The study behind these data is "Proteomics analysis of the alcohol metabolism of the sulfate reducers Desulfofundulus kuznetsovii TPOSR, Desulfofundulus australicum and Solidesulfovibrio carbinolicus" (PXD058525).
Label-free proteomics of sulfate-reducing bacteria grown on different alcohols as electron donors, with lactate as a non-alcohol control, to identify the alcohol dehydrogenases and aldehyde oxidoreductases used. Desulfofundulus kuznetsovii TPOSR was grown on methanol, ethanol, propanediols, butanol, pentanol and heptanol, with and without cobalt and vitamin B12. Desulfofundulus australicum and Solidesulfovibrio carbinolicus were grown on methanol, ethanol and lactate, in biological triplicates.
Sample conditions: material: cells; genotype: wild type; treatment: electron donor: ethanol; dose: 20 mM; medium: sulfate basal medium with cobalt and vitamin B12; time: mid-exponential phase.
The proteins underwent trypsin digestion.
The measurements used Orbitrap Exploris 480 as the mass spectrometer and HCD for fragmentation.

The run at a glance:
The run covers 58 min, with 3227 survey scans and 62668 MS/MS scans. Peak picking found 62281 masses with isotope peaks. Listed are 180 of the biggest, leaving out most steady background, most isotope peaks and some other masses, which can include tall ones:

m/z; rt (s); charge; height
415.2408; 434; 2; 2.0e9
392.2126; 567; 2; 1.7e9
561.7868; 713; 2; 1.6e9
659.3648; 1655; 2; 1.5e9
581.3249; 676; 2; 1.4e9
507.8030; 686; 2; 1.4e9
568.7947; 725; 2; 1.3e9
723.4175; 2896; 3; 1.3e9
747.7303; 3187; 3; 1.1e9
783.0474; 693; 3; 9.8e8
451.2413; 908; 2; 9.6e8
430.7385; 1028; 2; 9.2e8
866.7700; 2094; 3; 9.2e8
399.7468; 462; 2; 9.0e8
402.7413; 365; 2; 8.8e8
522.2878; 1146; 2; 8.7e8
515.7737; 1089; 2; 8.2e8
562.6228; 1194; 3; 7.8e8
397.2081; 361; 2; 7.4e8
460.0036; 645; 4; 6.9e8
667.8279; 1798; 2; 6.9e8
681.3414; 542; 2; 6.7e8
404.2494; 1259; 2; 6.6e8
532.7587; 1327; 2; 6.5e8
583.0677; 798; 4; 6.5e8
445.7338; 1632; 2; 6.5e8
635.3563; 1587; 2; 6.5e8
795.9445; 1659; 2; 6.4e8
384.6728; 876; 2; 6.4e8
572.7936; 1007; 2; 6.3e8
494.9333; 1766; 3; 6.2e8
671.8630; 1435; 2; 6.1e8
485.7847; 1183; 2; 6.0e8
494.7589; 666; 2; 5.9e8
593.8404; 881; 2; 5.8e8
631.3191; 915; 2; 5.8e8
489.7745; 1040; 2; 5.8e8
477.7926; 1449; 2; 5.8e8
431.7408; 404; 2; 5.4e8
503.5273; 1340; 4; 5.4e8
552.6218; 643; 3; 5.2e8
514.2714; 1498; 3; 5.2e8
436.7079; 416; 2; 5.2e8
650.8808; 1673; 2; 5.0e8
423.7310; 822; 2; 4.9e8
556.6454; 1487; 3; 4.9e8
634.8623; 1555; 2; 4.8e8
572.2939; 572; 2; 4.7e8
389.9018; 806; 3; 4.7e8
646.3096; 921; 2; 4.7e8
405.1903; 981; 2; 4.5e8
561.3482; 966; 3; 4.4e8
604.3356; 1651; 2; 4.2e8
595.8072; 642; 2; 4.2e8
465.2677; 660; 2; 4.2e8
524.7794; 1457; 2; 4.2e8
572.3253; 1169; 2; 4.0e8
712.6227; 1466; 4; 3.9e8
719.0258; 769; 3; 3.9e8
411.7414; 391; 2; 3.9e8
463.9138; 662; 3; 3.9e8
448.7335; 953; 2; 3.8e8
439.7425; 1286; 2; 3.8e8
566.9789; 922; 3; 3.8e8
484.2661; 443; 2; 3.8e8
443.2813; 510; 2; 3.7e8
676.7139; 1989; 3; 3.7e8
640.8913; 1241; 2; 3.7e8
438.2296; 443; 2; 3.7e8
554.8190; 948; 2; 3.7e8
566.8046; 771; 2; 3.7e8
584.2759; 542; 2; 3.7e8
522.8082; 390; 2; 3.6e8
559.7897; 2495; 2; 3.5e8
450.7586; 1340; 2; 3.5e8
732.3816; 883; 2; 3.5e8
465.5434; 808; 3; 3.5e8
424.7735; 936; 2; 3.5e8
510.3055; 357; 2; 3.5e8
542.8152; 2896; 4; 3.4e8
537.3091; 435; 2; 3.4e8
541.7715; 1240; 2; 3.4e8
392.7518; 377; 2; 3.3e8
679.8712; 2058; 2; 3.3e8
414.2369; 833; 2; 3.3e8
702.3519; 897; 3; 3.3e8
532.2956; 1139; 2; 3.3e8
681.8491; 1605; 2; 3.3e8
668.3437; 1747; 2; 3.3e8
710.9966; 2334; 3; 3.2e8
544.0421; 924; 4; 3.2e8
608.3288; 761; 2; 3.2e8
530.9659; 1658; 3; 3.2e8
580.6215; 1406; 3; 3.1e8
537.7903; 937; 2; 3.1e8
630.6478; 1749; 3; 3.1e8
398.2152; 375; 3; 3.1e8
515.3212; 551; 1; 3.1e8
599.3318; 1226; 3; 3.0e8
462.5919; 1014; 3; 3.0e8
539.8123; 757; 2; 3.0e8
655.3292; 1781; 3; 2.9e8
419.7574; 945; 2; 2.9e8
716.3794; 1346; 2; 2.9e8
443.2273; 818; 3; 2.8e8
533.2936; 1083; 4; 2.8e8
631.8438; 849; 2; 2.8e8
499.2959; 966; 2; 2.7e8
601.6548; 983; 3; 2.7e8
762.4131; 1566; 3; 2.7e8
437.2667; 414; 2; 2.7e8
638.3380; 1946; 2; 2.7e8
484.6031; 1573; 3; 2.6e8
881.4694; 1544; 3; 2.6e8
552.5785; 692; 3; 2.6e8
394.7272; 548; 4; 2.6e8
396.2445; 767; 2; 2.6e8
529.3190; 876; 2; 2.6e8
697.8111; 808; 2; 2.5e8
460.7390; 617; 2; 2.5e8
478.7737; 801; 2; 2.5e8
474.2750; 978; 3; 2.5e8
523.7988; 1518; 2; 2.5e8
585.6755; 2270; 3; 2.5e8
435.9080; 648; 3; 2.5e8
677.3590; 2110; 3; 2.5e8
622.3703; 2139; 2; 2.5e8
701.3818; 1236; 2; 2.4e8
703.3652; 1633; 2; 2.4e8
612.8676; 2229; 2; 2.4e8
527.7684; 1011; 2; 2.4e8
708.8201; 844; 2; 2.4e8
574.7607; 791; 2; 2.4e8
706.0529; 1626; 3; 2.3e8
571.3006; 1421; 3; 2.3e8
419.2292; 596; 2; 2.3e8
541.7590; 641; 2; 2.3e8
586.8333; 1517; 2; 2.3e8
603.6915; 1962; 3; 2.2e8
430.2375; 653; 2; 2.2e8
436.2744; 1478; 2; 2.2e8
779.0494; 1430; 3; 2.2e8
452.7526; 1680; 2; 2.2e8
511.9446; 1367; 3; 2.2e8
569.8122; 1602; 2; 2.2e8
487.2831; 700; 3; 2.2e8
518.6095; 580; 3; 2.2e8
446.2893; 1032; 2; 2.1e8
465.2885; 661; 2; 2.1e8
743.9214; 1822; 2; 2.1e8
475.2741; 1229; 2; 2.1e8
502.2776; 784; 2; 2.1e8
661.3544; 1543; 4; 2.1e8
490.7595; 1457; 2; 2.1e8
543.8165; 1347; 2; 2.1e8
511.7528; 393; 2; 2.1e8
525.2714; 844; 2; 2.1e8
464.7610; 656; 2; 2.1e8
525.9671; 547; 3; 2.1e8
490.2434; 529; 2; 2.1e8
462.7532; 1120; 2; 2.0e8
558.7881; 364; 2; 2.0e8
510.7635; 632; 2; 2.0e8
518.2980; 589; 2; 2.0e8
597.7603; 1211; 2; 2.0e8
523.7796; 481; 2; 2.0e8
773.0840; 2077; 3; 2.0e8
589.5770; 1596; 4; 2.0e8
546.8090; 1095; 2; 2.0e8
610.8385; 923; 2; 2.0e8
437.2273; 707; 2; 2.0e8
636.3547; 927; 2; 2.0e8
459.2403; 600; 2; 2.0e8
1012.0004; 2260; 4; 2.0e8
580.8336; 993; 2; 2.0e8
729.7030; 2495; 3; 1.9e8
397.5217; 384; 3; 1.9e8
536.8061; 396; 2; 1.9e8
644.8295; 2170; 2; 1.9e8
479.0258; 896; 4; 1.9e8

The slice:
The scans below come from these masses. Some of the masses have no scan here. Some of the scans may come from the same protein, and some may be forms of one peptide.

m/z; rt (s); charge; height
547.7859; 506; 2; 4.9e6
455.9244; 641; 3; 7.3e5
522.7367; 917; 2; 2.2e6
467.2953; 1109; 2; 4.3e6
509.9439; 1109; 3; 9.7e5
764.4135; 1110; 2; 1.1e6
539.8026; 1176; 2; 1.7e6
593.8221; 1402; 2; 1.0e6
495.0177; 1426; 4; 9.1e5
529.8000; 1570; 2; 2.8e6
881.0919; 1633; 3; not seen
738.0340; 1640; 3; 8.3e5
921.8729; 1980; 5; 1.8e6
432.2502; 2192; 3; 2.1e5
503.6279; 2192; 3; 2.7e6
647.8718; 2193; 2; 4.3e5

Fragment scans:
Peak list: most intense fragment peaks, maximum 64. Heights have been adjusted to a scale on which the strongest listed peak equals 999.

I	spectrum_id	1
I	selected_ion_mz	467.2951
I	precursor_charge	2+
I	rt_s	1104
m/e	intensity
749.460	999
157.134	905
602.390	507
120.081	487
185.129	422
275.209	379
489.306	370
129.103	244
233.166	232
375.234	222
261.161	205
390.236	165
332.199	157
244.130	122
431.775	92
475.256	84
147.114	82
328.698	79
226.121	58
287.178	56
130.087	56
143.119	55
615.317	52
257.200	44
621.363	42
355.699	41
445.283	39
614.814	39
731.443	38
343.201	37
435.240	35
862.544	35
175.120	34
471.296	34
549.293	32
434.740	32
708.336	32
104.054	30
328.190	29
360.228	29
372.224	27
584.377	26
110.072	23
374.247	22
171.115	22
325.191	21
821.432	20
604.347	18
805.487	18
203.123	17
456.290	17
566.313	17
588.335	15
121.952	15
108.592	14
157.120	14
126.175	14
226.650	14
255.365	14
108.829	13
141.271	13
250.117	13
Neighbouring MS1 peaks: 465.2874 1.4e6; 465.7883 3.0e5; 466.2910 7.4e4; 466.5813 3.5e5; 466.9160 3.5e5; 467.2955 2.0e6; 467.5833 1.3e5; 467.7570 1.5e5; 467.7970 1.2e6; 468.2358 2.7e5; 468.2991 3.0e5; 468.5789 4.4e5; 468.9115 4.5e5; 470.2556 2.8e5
Top hit: ALFLVDKK
Est. probability: 0.99
From: Peroxiredoxin (C3Y92_16240, A0A4P6HPK4, Solidesulfovibrio carbinolicus)
Ion assignments: 147.11 is y1, 275.21 is y2, 390.24 is y3, 489.31 is y4, 602.39 is y5, 749.46 is y6, 375.23 is y6²⁺, 862.54 is y7, 431.78 is y7²⁺, 185.13 is b2, 332.20 is b3, 445.28 is b4, 129.10 is y1-H2O, 130.09 is y1-NH3, 257.20 is y2-H2O, 372.22 is y3-H2O, 471.30 is y4-H2O, 584.38 is y5-H2O, 731.44 is y6-H2O, 157.13 is a2, 233.17 is LF-CO internal, 244.13 is DK internal, 261.16 is LF internal, 328.19 is LVD internal, 343.20 is VDK internal, 360.23 is FLV internal, 374.25 is LFL internal, 475.26 is FLVD internal, 120.08 is imm F

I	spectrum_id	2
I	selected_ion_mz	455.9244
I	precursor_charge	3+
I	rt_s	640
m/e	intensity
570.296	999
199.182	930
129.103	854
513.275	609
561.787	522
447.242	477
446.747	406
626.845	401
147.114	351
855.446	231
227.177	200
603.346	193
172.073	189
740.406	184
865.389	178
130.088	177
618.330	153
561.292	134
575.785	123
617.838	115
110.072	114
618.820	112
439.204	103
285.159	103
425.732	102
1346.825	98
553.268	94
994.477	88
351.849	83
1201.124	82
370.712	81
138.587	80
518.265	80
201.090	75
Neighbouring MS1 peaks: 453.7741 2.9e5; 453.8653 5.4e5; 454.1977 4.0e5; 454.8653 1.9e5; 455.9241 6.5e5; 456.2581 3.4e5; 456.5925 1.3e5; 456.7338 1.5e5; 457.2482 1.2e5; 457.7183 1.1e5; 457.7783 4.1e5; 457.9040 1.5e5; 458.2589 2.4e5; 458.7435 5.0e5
Top hit: LLNGLDHAEGAKK
Est. probability: 0.99
From: DUF4239 domain-containing protein (C3Y92_17850, A0A4P6I4S1, Solidesulfovibrio carbinolicus)
Ion assignments: 147.11 is y1, 603.35 is y6, 740.41 is y7, 370.71 is y7²⁺, 855.45 is y8, 513.28 is y10²⁺, 570.30 is y11²⁺, 626.85 is y12²⁺, 227.18 is b2, 129.10 is y1-H2O, 130.09 is y1-NH3, 561.29 is y11-H2O²⁺, 561.79 is y11-NH3²⁺, 617.84 is y12-H2O²⁺, 618.33 is y12-NH3²⁺, 199.18 is a2, 172.07 is NG internal, 201.09 is AE internal, 285.16 is LNG internal, 110.07 is imm H

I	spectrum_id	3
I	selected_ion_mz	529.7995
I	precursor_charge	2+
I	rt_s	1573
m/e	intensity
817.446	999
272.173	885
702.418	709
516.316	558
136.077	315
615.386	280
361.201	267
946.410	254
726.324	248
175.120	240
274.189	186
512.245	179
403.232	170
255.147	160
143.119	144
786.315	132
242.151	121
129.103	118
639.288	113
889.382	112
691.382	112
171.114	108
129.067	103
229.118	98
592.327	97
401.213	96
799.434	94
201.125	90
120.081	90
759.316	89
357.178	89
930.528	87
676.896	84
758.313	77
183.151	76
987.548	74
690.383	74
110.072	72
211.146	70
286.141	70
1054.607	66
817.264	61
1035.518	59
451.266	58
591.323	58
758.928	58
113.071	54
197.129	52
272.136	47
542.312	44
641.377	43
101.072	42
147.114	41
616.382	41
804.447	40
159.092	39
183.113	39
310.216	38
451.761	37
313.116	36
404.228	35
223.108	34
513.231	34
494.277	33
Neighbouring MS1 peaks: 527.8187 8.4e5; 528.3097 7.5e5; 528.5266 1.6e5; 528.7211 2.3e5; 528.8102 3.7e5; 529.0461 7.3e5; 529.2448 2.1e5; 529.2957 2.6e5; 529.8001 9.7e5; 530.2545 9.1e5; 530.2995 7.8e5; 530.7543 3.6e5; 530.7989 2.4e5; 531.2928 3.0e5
Top hit: AGLDSVIEVR
Est. probability: 0.99
From: Arsenite methyltransferase (C3Y92_19050, A0A4P6HPJ3, Solidesulfovibrio carbinolicus)
Ion assignments: 175.12 is y1, 274.19 is y2, 403.23 is y3, 516.32 is y4, 615.39 is y5, 702.42 is y6, 817.45 is y7, 930.53 is y8, 987.55 is y9, 494.28 is y9²⁺, 129.07 is b2, 242.15 is b3, 357.18 is b4, 799.43 is y7-H2O, 101.07 is a2, 201.13 is LD-CO internal, 229.12 is LD internal, 286.14 is GLD internal
Probable co-eluting peptide: LGYSYDWR/2 at m/z 530.25, with 171.11 is b2, 361.20 is y2, 639.29 is y4, 726.32 is y5, 889.38 is y6, 946.41 is y7

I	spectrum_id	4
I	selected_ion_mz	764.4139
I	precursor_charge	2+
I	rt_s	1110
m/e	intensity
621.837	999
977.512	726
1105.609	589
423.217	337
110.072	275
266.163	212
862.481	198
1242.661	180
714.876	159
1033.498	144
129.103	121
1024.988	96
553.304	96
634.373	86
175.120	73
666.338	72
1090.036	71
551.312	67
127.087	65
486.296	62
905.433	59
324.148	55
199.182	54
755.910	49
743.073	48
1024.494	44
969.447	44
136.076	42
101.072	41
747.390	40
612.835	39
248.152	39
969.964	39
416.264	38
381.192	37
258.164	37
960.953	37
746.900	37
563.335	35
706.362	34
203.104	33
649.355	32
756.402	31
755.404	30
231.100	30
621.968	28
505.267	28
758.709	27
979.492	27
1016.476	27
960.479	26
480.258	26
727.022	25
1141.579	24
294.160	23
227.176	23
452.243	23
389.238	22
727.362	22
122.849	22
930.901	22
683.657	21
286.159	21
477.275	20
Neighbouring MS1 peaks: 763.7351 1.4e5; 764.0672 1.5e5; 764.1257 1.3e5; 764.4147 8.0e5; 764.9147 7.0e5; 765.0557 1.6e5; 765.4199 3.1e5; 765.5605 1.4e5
Top hit: VWHKDVEAFAVAR
Est. probability: 0.99
From: ModE family transcriptional regulator (C3Y92_01160, A0A4P6HJE9, Solidesulfovibrio carbinolicus)
Ion assignments: 175.12 is y1, 416.26 is y4, 563.34 is y5, 634.37 is y6, 862.48 is y8, 977.51 is y9, 1105.61 is y10, 553.30 is y10²⁺, 1242.66 is y11, 621.84 is y11²⁺, 714.88 is y12²⁺, 286.16 is b2, 423.22 is b3, 551.31 is b4, 666.34 is b5, 960.48 is y9-NH3, 480.26 is y9-H2O²⁺, 612.84 is y11-H2O²⁺, 706.36 is y12-NH3²⁺, 747.39 is b6-H2O, 258.16 is a2, 755.40 is precursor-H2O²⁺, 266.16 is HK internal, 324.15 is WH internal, 381.19 is HKD internal, 452.24 is WHK internal, 110.07 is imm H, 755.91 is precursor-H2O²⁺ 13C

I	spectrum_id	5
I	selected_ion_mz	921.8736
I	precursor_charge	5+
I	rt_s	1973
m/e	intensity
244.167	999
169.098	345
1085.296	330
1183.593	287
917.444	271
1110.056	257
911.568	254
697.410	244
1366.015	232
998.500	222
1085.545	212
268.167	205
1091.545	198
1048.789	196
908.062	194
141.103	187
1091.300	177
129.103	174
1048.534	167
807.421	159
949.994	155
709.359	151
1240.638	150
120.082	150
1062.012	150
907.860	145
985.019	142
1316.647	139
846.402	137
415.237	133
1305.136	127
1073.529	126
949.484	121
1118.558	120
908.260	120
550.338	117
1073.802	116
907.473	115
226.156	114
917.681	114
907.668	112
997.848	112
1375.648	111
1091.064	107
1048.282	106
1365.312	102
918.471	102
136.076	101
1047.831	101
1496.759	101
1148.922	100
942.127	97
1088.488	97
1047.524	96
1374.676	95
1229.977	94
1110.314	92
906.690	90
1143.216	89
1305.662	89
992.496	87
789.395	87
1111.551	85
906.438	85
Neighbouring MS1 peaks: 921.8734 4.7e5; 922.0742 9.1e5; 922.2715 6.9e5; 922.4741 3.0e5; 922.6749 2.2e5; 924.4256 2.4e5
Top hit: none found

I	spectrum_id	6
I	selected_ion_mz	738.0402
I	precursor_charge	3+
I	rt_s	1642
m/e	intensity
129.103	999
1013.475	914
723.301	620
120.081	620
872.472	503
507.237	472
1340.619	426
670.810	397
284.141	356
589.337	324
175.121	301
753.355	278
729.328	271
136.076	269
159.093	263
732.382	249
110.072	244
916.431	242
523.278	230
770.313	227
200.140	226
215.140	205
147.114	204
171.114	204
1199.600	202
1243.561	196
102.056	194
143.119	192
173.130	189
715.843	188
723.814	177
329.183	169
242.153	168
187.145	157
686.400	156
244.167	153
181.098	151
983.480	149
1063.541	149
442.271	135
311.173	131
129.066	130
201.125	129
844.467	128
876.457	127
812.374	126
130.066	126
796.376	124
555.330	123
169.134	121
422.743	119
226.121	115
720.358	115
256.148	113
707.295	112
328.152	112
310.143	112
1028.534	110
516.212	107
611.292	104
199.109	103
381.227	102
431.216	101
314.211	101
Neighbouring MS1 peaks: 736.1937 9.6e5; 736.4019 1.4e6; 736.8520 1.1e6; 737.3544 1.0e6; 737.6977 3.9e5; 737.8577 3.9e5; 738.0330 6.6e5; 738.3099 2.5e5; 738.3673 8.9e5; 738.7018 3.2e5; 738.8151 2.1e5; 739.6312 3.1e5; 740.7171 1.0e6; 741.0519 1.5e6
Top hit: AKELFPWPTEPYNEEHPK
Est. probability: 0.90
From: ModE family transcriptional regulator (C3Y92_01160, A0A4P6HJE9, Solidesulfovibrio carbinolicus)
Ion assignments: 147.11 is y1, 244.17 is y2, 381.23 is y3, 753.36 is y6, 916.43 is y7, 1013.48 is y8, 507.24 is y8²⁺, 1243.56 is y10, 1340.62 is y11, 670.81 is y11²⁺, 812.37 is y13²⁺, 200.14 is b2, 329.18 is b3, 442.27 is b4, 589.34 is b5, 686.40 is b6, 872.47 is b7, 1199.60 is b10, 129.10 is y1-H2O, 311.17 is b3-H2O, 171.11 is PT-CO internal, 181.10 is PT-H2O internal, 199.11 is PT internal, 256.15 is PW-CO internal, 284.14 is PW internal, 310.14 is PTE-H2O internal, 328.15 is PTE internal, 770.31 is PYNEEH internal, 102.06 is imm E, 110.07 is imm H, 120.08 is imm F, 136.08 is imm Y, 159.09 is imm W

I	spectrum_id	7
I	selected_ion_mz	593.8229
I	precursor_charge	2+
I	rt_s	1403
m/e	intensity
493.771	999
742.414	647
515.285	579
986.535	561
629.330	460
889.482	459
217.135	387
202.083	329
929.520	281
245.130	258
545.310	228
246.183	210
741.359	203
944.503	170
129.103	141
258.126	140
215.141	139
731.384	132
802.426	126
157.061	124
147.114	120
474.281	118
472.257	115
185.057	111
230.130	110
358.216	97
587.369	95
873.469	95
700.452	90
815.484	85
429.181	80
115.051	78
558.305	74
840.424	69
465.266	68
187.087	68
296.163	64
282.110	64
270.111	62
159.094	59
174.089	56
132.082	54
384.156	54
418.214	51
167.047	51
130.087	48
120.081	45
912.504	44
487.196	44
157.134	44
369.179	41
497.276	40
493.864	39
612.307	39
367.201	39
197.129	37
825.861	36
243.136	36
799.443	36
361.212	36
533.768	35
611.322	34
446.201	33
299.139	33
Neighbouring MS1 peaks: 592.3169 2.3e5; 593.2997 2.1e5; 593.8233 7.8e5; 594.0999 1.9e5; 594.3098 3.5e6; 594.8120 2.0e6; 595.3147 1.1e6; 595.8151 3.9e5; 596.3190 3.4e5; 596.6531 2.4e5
Top hit: AWNDLLGRGGK
Est. probability: 0.90
Ion assignments: 147.11 is y1, 474.28 is y5, 587.37 is y6, 700.45 is y7, 815.48 is y8, 929.52 is y9, 465.27 is y9²⁺, 558.31 is y10²⁺, 258.13 is b2, 487.20 is b4, 129.10 is y1-H2O, 130.09 is y1-NH3, 912.50 is y9-NH3, 230.13 is a2, 159.09 is imm W

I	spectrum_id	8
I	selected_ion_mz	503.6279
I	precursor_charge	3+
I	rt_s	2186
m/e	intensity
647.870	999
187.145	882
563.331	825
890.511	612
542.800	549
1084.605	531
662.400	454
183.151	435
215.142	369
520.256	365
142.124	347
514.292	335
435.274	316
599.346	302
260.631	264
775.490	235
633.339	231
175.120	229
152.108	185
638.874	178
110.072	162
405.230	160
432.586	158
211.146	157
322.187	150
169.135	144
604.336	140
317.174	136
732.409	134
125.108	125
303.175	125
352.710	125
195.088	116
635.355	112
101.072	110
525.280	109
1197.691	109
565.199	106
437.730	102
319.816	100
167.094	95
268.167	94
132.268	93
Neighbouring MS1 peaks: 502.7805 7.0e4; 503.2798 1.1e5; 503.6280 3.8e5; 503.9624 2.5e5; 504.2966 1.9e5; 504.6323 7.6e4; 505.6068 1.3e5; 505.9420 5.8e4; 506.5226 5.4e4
Top hit: LTPLGHDLVQLFR
Est. probability: 0.99
From: ModE family transcriptional regulator (C3Y92_01160, A0A4P6HJE9, Solidesulfovibrio carbinolicus)
Ion assignments: 175.12 is y1, 322.19 is y2, 435.27 is y3, 563.33 is y4, 662.40 is y5, 775.49 is y6, 890.51 is y7, 514.29 is y8²⁺, 1084.61 is y9, 542.80 is y9²⁺, 1197.69 is y10, 599.35 is y10²⁺, 647.87 is y11²⁺, 215.14 is b2, 638.87 is y11-H2O²⁺, 187.15 is a2, 167.09 is GH-CO internal, 183.15 is PL-CO internal, 195.09 is GH internal, 211.15 is PL internal, 268.17 is PLG internal, 405.23 is PLGH internal, 520.26 is PLGHD internal, 633.34 is PLGHDL internal, 101.07 is imm Q, 110.07 is imm H

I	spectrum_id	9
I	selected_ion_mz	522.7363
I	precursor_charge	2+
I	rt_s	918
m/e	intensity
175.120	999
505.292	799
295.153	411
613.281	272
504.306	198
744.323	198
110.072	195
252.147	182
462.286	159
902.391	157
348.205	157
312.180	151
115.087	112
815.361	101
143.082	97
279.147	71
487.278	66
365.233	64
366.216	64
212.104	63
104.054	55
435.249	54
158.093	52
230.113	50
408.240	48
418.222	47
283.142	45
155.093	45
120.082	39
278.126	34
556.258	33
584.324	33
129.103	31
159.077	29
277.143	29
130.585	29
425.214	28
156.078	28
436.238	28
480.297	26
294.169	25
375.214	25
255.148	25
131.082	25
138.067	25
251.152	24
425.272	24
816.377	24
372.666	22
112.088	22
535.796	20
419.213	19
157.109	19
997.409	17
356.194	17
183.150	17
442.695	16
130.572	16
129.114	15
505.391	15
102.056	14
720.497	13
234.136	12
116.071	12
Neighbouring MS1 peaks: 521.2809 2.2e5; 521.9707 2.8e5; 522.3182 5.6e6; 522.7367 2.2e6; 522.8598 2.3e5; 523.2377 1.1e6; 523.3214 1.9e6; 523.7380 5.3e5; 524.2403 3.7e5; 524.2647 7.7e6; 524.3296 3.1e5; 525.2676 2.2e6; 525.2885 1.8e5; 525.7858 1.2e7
Top hit: AASAMGMSYR
Est. probability: 0.99
From: ModE family transcriptional regulator (C3Y92_01160, A0A4P6HJE9, Solidesulfovibrio carbinolicus)
Ion assignments: 175.12 is y1, 425.21 is y3, 556.26 is y4, 613.28 is y5, 744.32 is y6, 372.67 is y6²⁺, 815.36 is y7, 902.39 is y8, 143.08 is b2, 230.11 is b3, 157.11 is y1-H2O, 158.09 is y1-NH3, 442.70 is y8-H2O²⁺, 212.10 is b3-H2O, 283.14 is b4-H2O, 115.09 is a2, 131.08 is AS-CO internal, 159.08 is AS internal, 104.05 is imm M, 112.09 is imm R-NH3, 129.11 is imm R

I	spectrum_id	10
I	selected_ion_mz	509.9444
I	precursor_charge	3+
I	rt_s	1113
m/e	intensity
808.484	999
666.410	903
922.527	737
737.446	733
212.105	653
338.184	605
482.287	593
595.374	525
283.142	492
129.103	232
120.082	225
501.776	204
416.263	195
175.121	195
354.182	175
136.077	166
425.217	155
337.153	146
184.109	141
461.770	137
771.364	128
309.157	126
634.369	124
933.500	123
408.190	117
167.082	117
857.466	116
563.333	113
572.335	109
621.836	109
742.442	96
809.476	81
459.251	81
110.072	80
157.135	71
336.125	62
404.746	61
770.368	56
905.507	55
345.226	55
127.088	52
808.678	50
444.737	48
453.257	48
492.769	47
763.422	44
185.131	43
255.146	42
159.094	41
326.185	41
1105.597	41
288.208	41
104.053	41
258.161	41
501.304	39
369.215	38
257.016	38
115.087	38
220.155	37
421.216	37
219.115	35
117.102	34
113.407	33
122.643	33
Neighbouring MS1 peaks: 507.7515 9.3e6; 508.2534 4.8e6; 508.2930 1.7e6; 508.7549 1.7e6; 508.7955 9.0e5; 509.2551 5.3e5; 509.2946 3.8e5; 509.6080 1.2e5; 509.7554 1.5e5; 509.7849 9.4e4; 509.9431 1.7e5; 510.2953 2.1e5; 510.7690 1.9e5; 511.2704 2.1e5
The same neutral mass as scan 4, in a different charge state and at about the same time. Shared peaks include scan 4's y1, y4, y5, y6, y10 and y11²⁺.
Top hit: VWHKDVEAFAVAR
Est. probability: 0.90
From: ModE family transcriptional regulator (C3Y92_01160, A0A4P6HJE9, Solidesulfovibrio carbinolicus)
Ion assignments: 175.12 is y1, 345.23 is y3, 416.26 is y4, 563.33 is y5, 634.37 is y6, 763.42 is y7, 1105.60 is y10, 621.84 is y11²⁺, 258.16 is a2, 110.07 is imm H, 120.08 is imm F, 159.09 is imm W

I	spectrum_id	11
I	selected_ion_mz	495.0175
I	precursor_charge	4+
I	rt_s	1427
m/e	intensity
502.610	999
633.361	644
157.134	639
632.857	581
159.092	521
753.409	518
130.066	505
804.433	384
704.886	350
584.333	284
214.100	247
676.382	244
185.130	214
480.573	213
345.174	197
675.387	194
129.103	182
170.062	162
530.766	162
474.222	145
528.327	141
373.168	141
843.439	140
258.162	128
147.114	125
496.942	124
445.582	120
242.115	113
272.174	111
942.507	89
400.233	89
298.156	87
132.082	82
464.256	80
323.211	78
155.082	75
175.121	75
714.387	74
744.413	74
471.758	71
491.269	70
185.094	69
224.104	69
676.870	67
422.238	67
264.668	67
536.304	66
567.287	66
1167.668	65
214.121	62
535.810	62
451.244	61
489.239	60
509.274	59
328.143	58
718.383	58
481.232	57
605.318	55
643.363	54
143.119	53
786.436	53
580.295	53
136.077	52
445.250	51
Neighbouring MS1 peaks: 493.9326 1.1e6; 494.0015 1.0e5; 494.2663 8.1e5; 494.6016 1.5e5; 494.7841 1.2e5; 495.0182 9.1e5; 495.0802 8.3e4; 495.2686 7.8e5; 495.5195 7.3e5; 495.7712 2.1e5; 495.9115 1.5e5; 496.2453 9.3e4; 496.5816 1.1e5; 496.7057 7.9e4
Top hit: WWVPGSPPKVEADKQPR
Est. probability: 0.99
From: Tellurium resistance protein TerC (C3Y92_15890, A0A4P6HN33, Solidesulfovibrio carbinolicus)
Ion assignments: 175.12 is y1, 272.17 is y2, 400.23 is y3, 528.33 is y4, 264.67 is y4²⁺, 643.36 is y5, 714.39 is y6, 843.44 is y7, 942.51 is y8, 471.76 is y8²⁺, 535.81 is y9²⁺, 1167.67 is y10, 584.33 is y10²⁺, 632.86 is y11²⁺, 422.24 is y11³⁺, 676.38 is y12²⁺, 704.89 is y13²⁺, 753.41 is y14²⁺, 502.61 is y14³⁺, 373.17 is b2, 744.41 is y14-H2O²⁺, 509.27 is b9-H2O²⁺, 345.17 is a2, 155.08 is PG internal, 185.09 is SP internal, 224.10 is PGS-H2O internal, 242.12 is PGS internal, 323.21 is PPK internal, 159.09 is imm W, 633.36 is y11²⁺ 13C

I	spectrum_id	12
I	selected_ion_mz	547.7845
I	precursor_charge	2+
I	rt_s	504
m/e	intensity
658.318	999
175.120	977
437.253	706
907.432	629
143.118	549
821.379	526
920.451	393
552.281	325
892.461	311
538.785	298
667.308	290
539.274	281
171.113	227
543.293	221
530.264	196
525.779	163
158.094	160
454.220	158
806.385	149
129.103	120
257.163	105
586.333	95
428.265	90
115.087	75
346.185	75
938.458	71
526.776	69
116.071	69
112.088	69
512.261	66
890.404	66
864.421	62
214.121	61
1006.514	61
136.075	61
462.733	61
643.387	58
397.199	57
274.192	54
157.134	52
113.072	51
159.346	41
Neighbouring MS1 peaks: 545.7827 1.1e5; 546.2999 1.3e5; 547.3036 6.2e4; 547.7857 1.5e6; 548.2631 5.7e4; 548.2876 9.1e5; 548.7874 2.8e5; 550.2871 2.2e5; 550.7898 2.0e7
Top hit: AVTRDDYVR
Est. probability: 0.99
From: Lipoprotein (C3Y92_16970, A0A4P6HNL0, Solidesulfovibrio carbinolicus)
Ion assignments: 175.12 is y1, 274.19 is y2, 437.25 is y3, 552.28 is y4, 667.31 is y5, 462.73 is y7²⁺, 171.11 is b2, 428.27 is b4, 543.29 is b5, 658.32 is b6, 821.38 is b7, 920.45 is b8, 158.09 is y1-NH3, 257.16 is y2-NH3, 806.39 is y6-NH3, 907.43 is y7-NH3, 454.22 is y7-NH3²⁺, 143.12 is a2, 892.46 is a8, 538.79 is precursor-H2O²⁺, 539.27 is precursor-NH3²⁺, 112.09 is imm R-NH3, 136.08 is imm Y

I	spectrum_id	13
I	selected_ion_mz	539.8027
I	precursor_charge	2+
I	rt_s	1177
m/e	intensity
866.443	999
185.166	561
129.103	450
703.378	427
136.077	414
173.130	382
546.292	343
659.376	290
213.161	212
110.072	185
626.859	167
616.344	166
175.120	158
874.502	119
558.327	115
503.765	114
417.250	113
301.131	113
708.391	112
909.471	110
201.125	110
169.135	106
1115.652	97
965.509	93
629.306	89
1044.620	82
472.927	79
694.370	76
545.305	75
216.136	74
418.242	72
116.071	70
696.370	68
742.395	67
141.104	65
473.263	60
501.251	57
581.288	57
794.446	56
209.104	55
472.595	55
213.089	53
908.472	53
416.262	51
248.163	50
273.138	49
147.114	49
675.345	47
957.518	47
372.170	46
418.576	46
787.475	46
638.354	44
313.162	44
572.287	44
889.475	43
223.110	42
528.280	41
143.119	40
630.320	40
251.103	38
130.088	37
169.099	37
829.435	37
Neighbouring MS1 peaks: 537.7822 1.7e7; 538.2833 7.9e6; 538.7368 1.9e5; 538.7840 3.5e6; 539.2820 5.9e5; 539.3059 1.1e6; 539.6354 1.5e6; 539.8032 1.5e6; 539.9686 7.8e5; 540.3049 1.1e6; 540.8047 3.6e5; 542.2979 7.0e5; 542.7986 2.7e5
Top hit: LVYSAEQLR
Est. probability: 0.99
From: Arsenite methyltransferase (C3Y92_19050, A0A4P6HPJ3, Solidesulfovibrio carbinolicus)
Ion assignments: 175.12 is y1, 416.26 is y3, 545.31 is y4, 616.34 is y5, 703.38 is y6, 866.44 is y7, 965.51 is y8, 213.16 is b2, 528.28 is y4-NH3, 185.17 is a2, 136.08 is imm Y
Probable co-eluting peptide: SLYHAGISKIEIER/3 at m/z 539.30, with 201.13 is b2, 417.25 is y3, 501.25 is b4, 546.29 is y4, 572.29 is b5, 629.31 is b6, 659.38 is y5, 742.40 is b7, 787.48 is y6, 874.50 is y7, 957.52 is b9, 1115.65 is y10

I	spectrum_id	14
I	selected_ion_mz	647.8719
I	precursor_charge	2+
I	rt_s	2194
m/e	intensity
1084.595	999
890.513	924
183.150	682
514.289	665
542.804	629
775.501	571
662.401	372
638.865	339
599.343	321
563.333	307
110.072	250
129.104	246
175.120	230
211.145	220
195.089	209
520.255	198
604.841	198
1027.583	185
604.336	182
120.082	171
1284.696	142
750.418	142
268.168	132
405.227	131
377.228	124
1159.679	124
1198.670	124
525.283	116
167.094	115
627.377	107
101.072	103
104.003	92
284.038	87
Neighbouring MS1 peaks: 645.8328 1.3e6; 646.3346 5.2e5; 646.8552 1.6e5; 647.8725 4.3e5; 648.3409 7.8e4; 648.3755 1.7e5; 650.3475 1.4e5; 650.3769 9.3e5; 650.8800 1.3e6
Relative to scan 8, this peptide measures about 214.13 Da lighter. The two peak together, so the shorter may have broken off the longer in the ion source. Shared peaks include scan 8's y1, y4, y5, y7, y8²⁺, y9, y9²⁺ and y10²⁺.
Top hit: PLGHDLVQLFR
Est. probability: 0.99
From: ModE family transcriptional regulator (C3Y92_01160, A0A4P6HJE9, Solidesulfovibrio carbinolicus)
Ion assignments: 175.12 is y1, 563.33 is y4, 662.40 is y5, 890.51 is y7, 1027.58 is y8, 514.29 is y8²⁺, 1084.60 is y9, 542.80 is y9²⁺, 599.34 is y10²⁺, 211.15 is b2, 268.17 is b3, 405.23 is b4, 520.26 is b5, 183.15 is a2, 638.87 is precursor-H2O²⁺, 167.09 is GH-CO internal, 195.09 is GH internal, 101.07 is imm Q, 110.07 is imm H, 120.08 is imm F

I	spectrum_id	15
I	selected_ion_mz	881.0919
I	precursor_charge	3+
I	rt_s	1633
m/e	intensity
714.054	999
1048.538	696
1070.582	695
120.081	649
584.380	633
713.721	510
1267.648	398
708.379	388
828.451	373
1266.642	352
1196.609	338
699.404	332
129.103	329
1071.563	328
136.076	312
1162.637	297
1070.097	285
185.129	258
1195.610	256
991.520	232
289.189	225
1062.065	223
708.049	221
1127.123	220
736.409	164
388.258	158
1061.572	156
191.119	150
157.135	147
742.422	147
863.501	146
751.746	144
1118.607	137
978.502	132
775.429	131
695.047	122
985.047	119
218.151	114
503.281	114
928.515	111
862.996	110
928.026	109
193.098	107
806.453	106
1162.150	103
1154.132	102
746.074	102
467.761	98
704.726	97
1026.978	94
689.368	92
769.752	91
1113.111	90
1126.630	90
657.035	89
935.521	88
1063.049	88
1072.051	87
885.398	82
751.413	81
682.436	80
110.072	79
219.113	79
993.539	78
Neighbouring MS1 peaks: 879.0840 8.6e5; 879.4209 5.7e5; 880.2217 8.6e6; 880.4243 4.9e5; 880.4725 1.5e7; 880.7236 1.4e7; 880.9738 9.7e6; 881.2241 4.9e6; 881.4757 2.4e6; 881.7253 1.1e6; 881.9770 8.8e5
Top hit: AKELFPWPTEPYNEEHPKAPSSS
Est. probability: 0.35
From: ModE family transcriptional regulator (C3Y92_01160, A0A4P6HJE9, Solidesulfovibrio carbinolicus), if the peptide is right
Ion assignments: 885.40 is y16²⁺, 1026.98 is y18²⁺, 1070.58 is b9, 110.07 is imm H, 120.08 is imm F, 136.08 is imm Y
Probable co-eluting peptide: LAVKNGVHDALKDHLIENNGIAFGYEDPVVAAK/4 at m/z 880.22, with 185.13 is b2, 218.15 is y2, 289.19 is y3, 388.26 is y4, 584.38 is y6, 699.40 is y7, 828.45 is y8, 1266.64 is y12

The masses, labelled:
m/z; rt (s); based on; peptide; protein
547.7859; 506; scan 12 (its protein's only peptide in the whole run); AVTRDDYVR; Lipoprotein (A0A4P6HNL0) (rests on one peptide)
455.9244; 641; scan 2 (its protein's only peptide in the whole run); LLNGLDHAEGAKK; DUF4239 domain-containing protein (A0A4P6I4S1) (rests on one peptide)
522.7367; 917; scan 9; AASAMGMSYR; ModE family transcriptional regulator (A0A4P6HJE9)
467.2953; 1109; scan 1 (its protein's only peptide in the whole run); ALFLVDKK; Peroxiredoxin (A0A4P6HPK4) (rests on one peptide)
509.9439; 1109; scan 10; VWHKDVEAFAVAR; ModE family transcriptional regulator (A0A4P6HJE9)
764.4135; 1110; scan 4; VWHKDVEAFAVAR; ModE family transcriptional regulator (A0A4P6HJE9)
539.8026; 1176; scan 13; LVYSAEQLR; Arsenite methyltransferase (A0A4P6HPJ3)
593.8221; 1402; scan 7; AWNDLLGRGGK; -
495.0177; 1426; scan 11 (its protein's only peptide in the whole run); WWVPGSPPKVEADKQPR; Tellurium resistance protein TerC (A0A4P6HN33) (rests on one peptide)
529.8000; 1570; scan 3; AGLDSVIEVR; Arsenite methyltransferase (A0A4P6HPJ3)
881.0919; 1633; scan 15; AKELFPWPTEPYNEEHPKAPSSS (only a guess); ModE family transcriptional regulator (A0A4P6HJE9), if the peptide is right
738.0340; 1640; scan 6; AKELFPWPTEPYNEEHPK; ModE family transcriptional regulator (A0A4P6HJE9)
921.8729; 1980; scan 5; unassigned; -
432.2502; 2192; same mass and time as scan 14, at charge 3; PLGHDLVQLFR; ModE family transcriptional regulator (A0A4P6HJE9)
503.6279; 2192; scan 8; LTPLGHDLVQLFR; ModE family transcriptional regulator (A0A4P6HJE9)
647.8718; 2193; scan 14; PLGHDLVQLFR; ModE family transcriptional regulator (A0A4P6HJE9)

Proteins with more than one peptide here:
- Scans 3 and 13: 2 peptides of Arsenite methyltransferase (C3Y92_19050, A0A4P6HPJ3, Solidesulfovibrio carbinolicus). These scans cover residues 125-134 and 232-240 of its 278 residues.
- Scans 4, 6, 8, 9, 10 and 14: 5 peptides of ModE family transcriptional regulator (C3Y92_01160, A0A4P6HJE9, Solidesulfovibrio carbinolicus). These scans cover residues 42-51 and 80-123 of its 128 residues. Scan 15 may belong here too.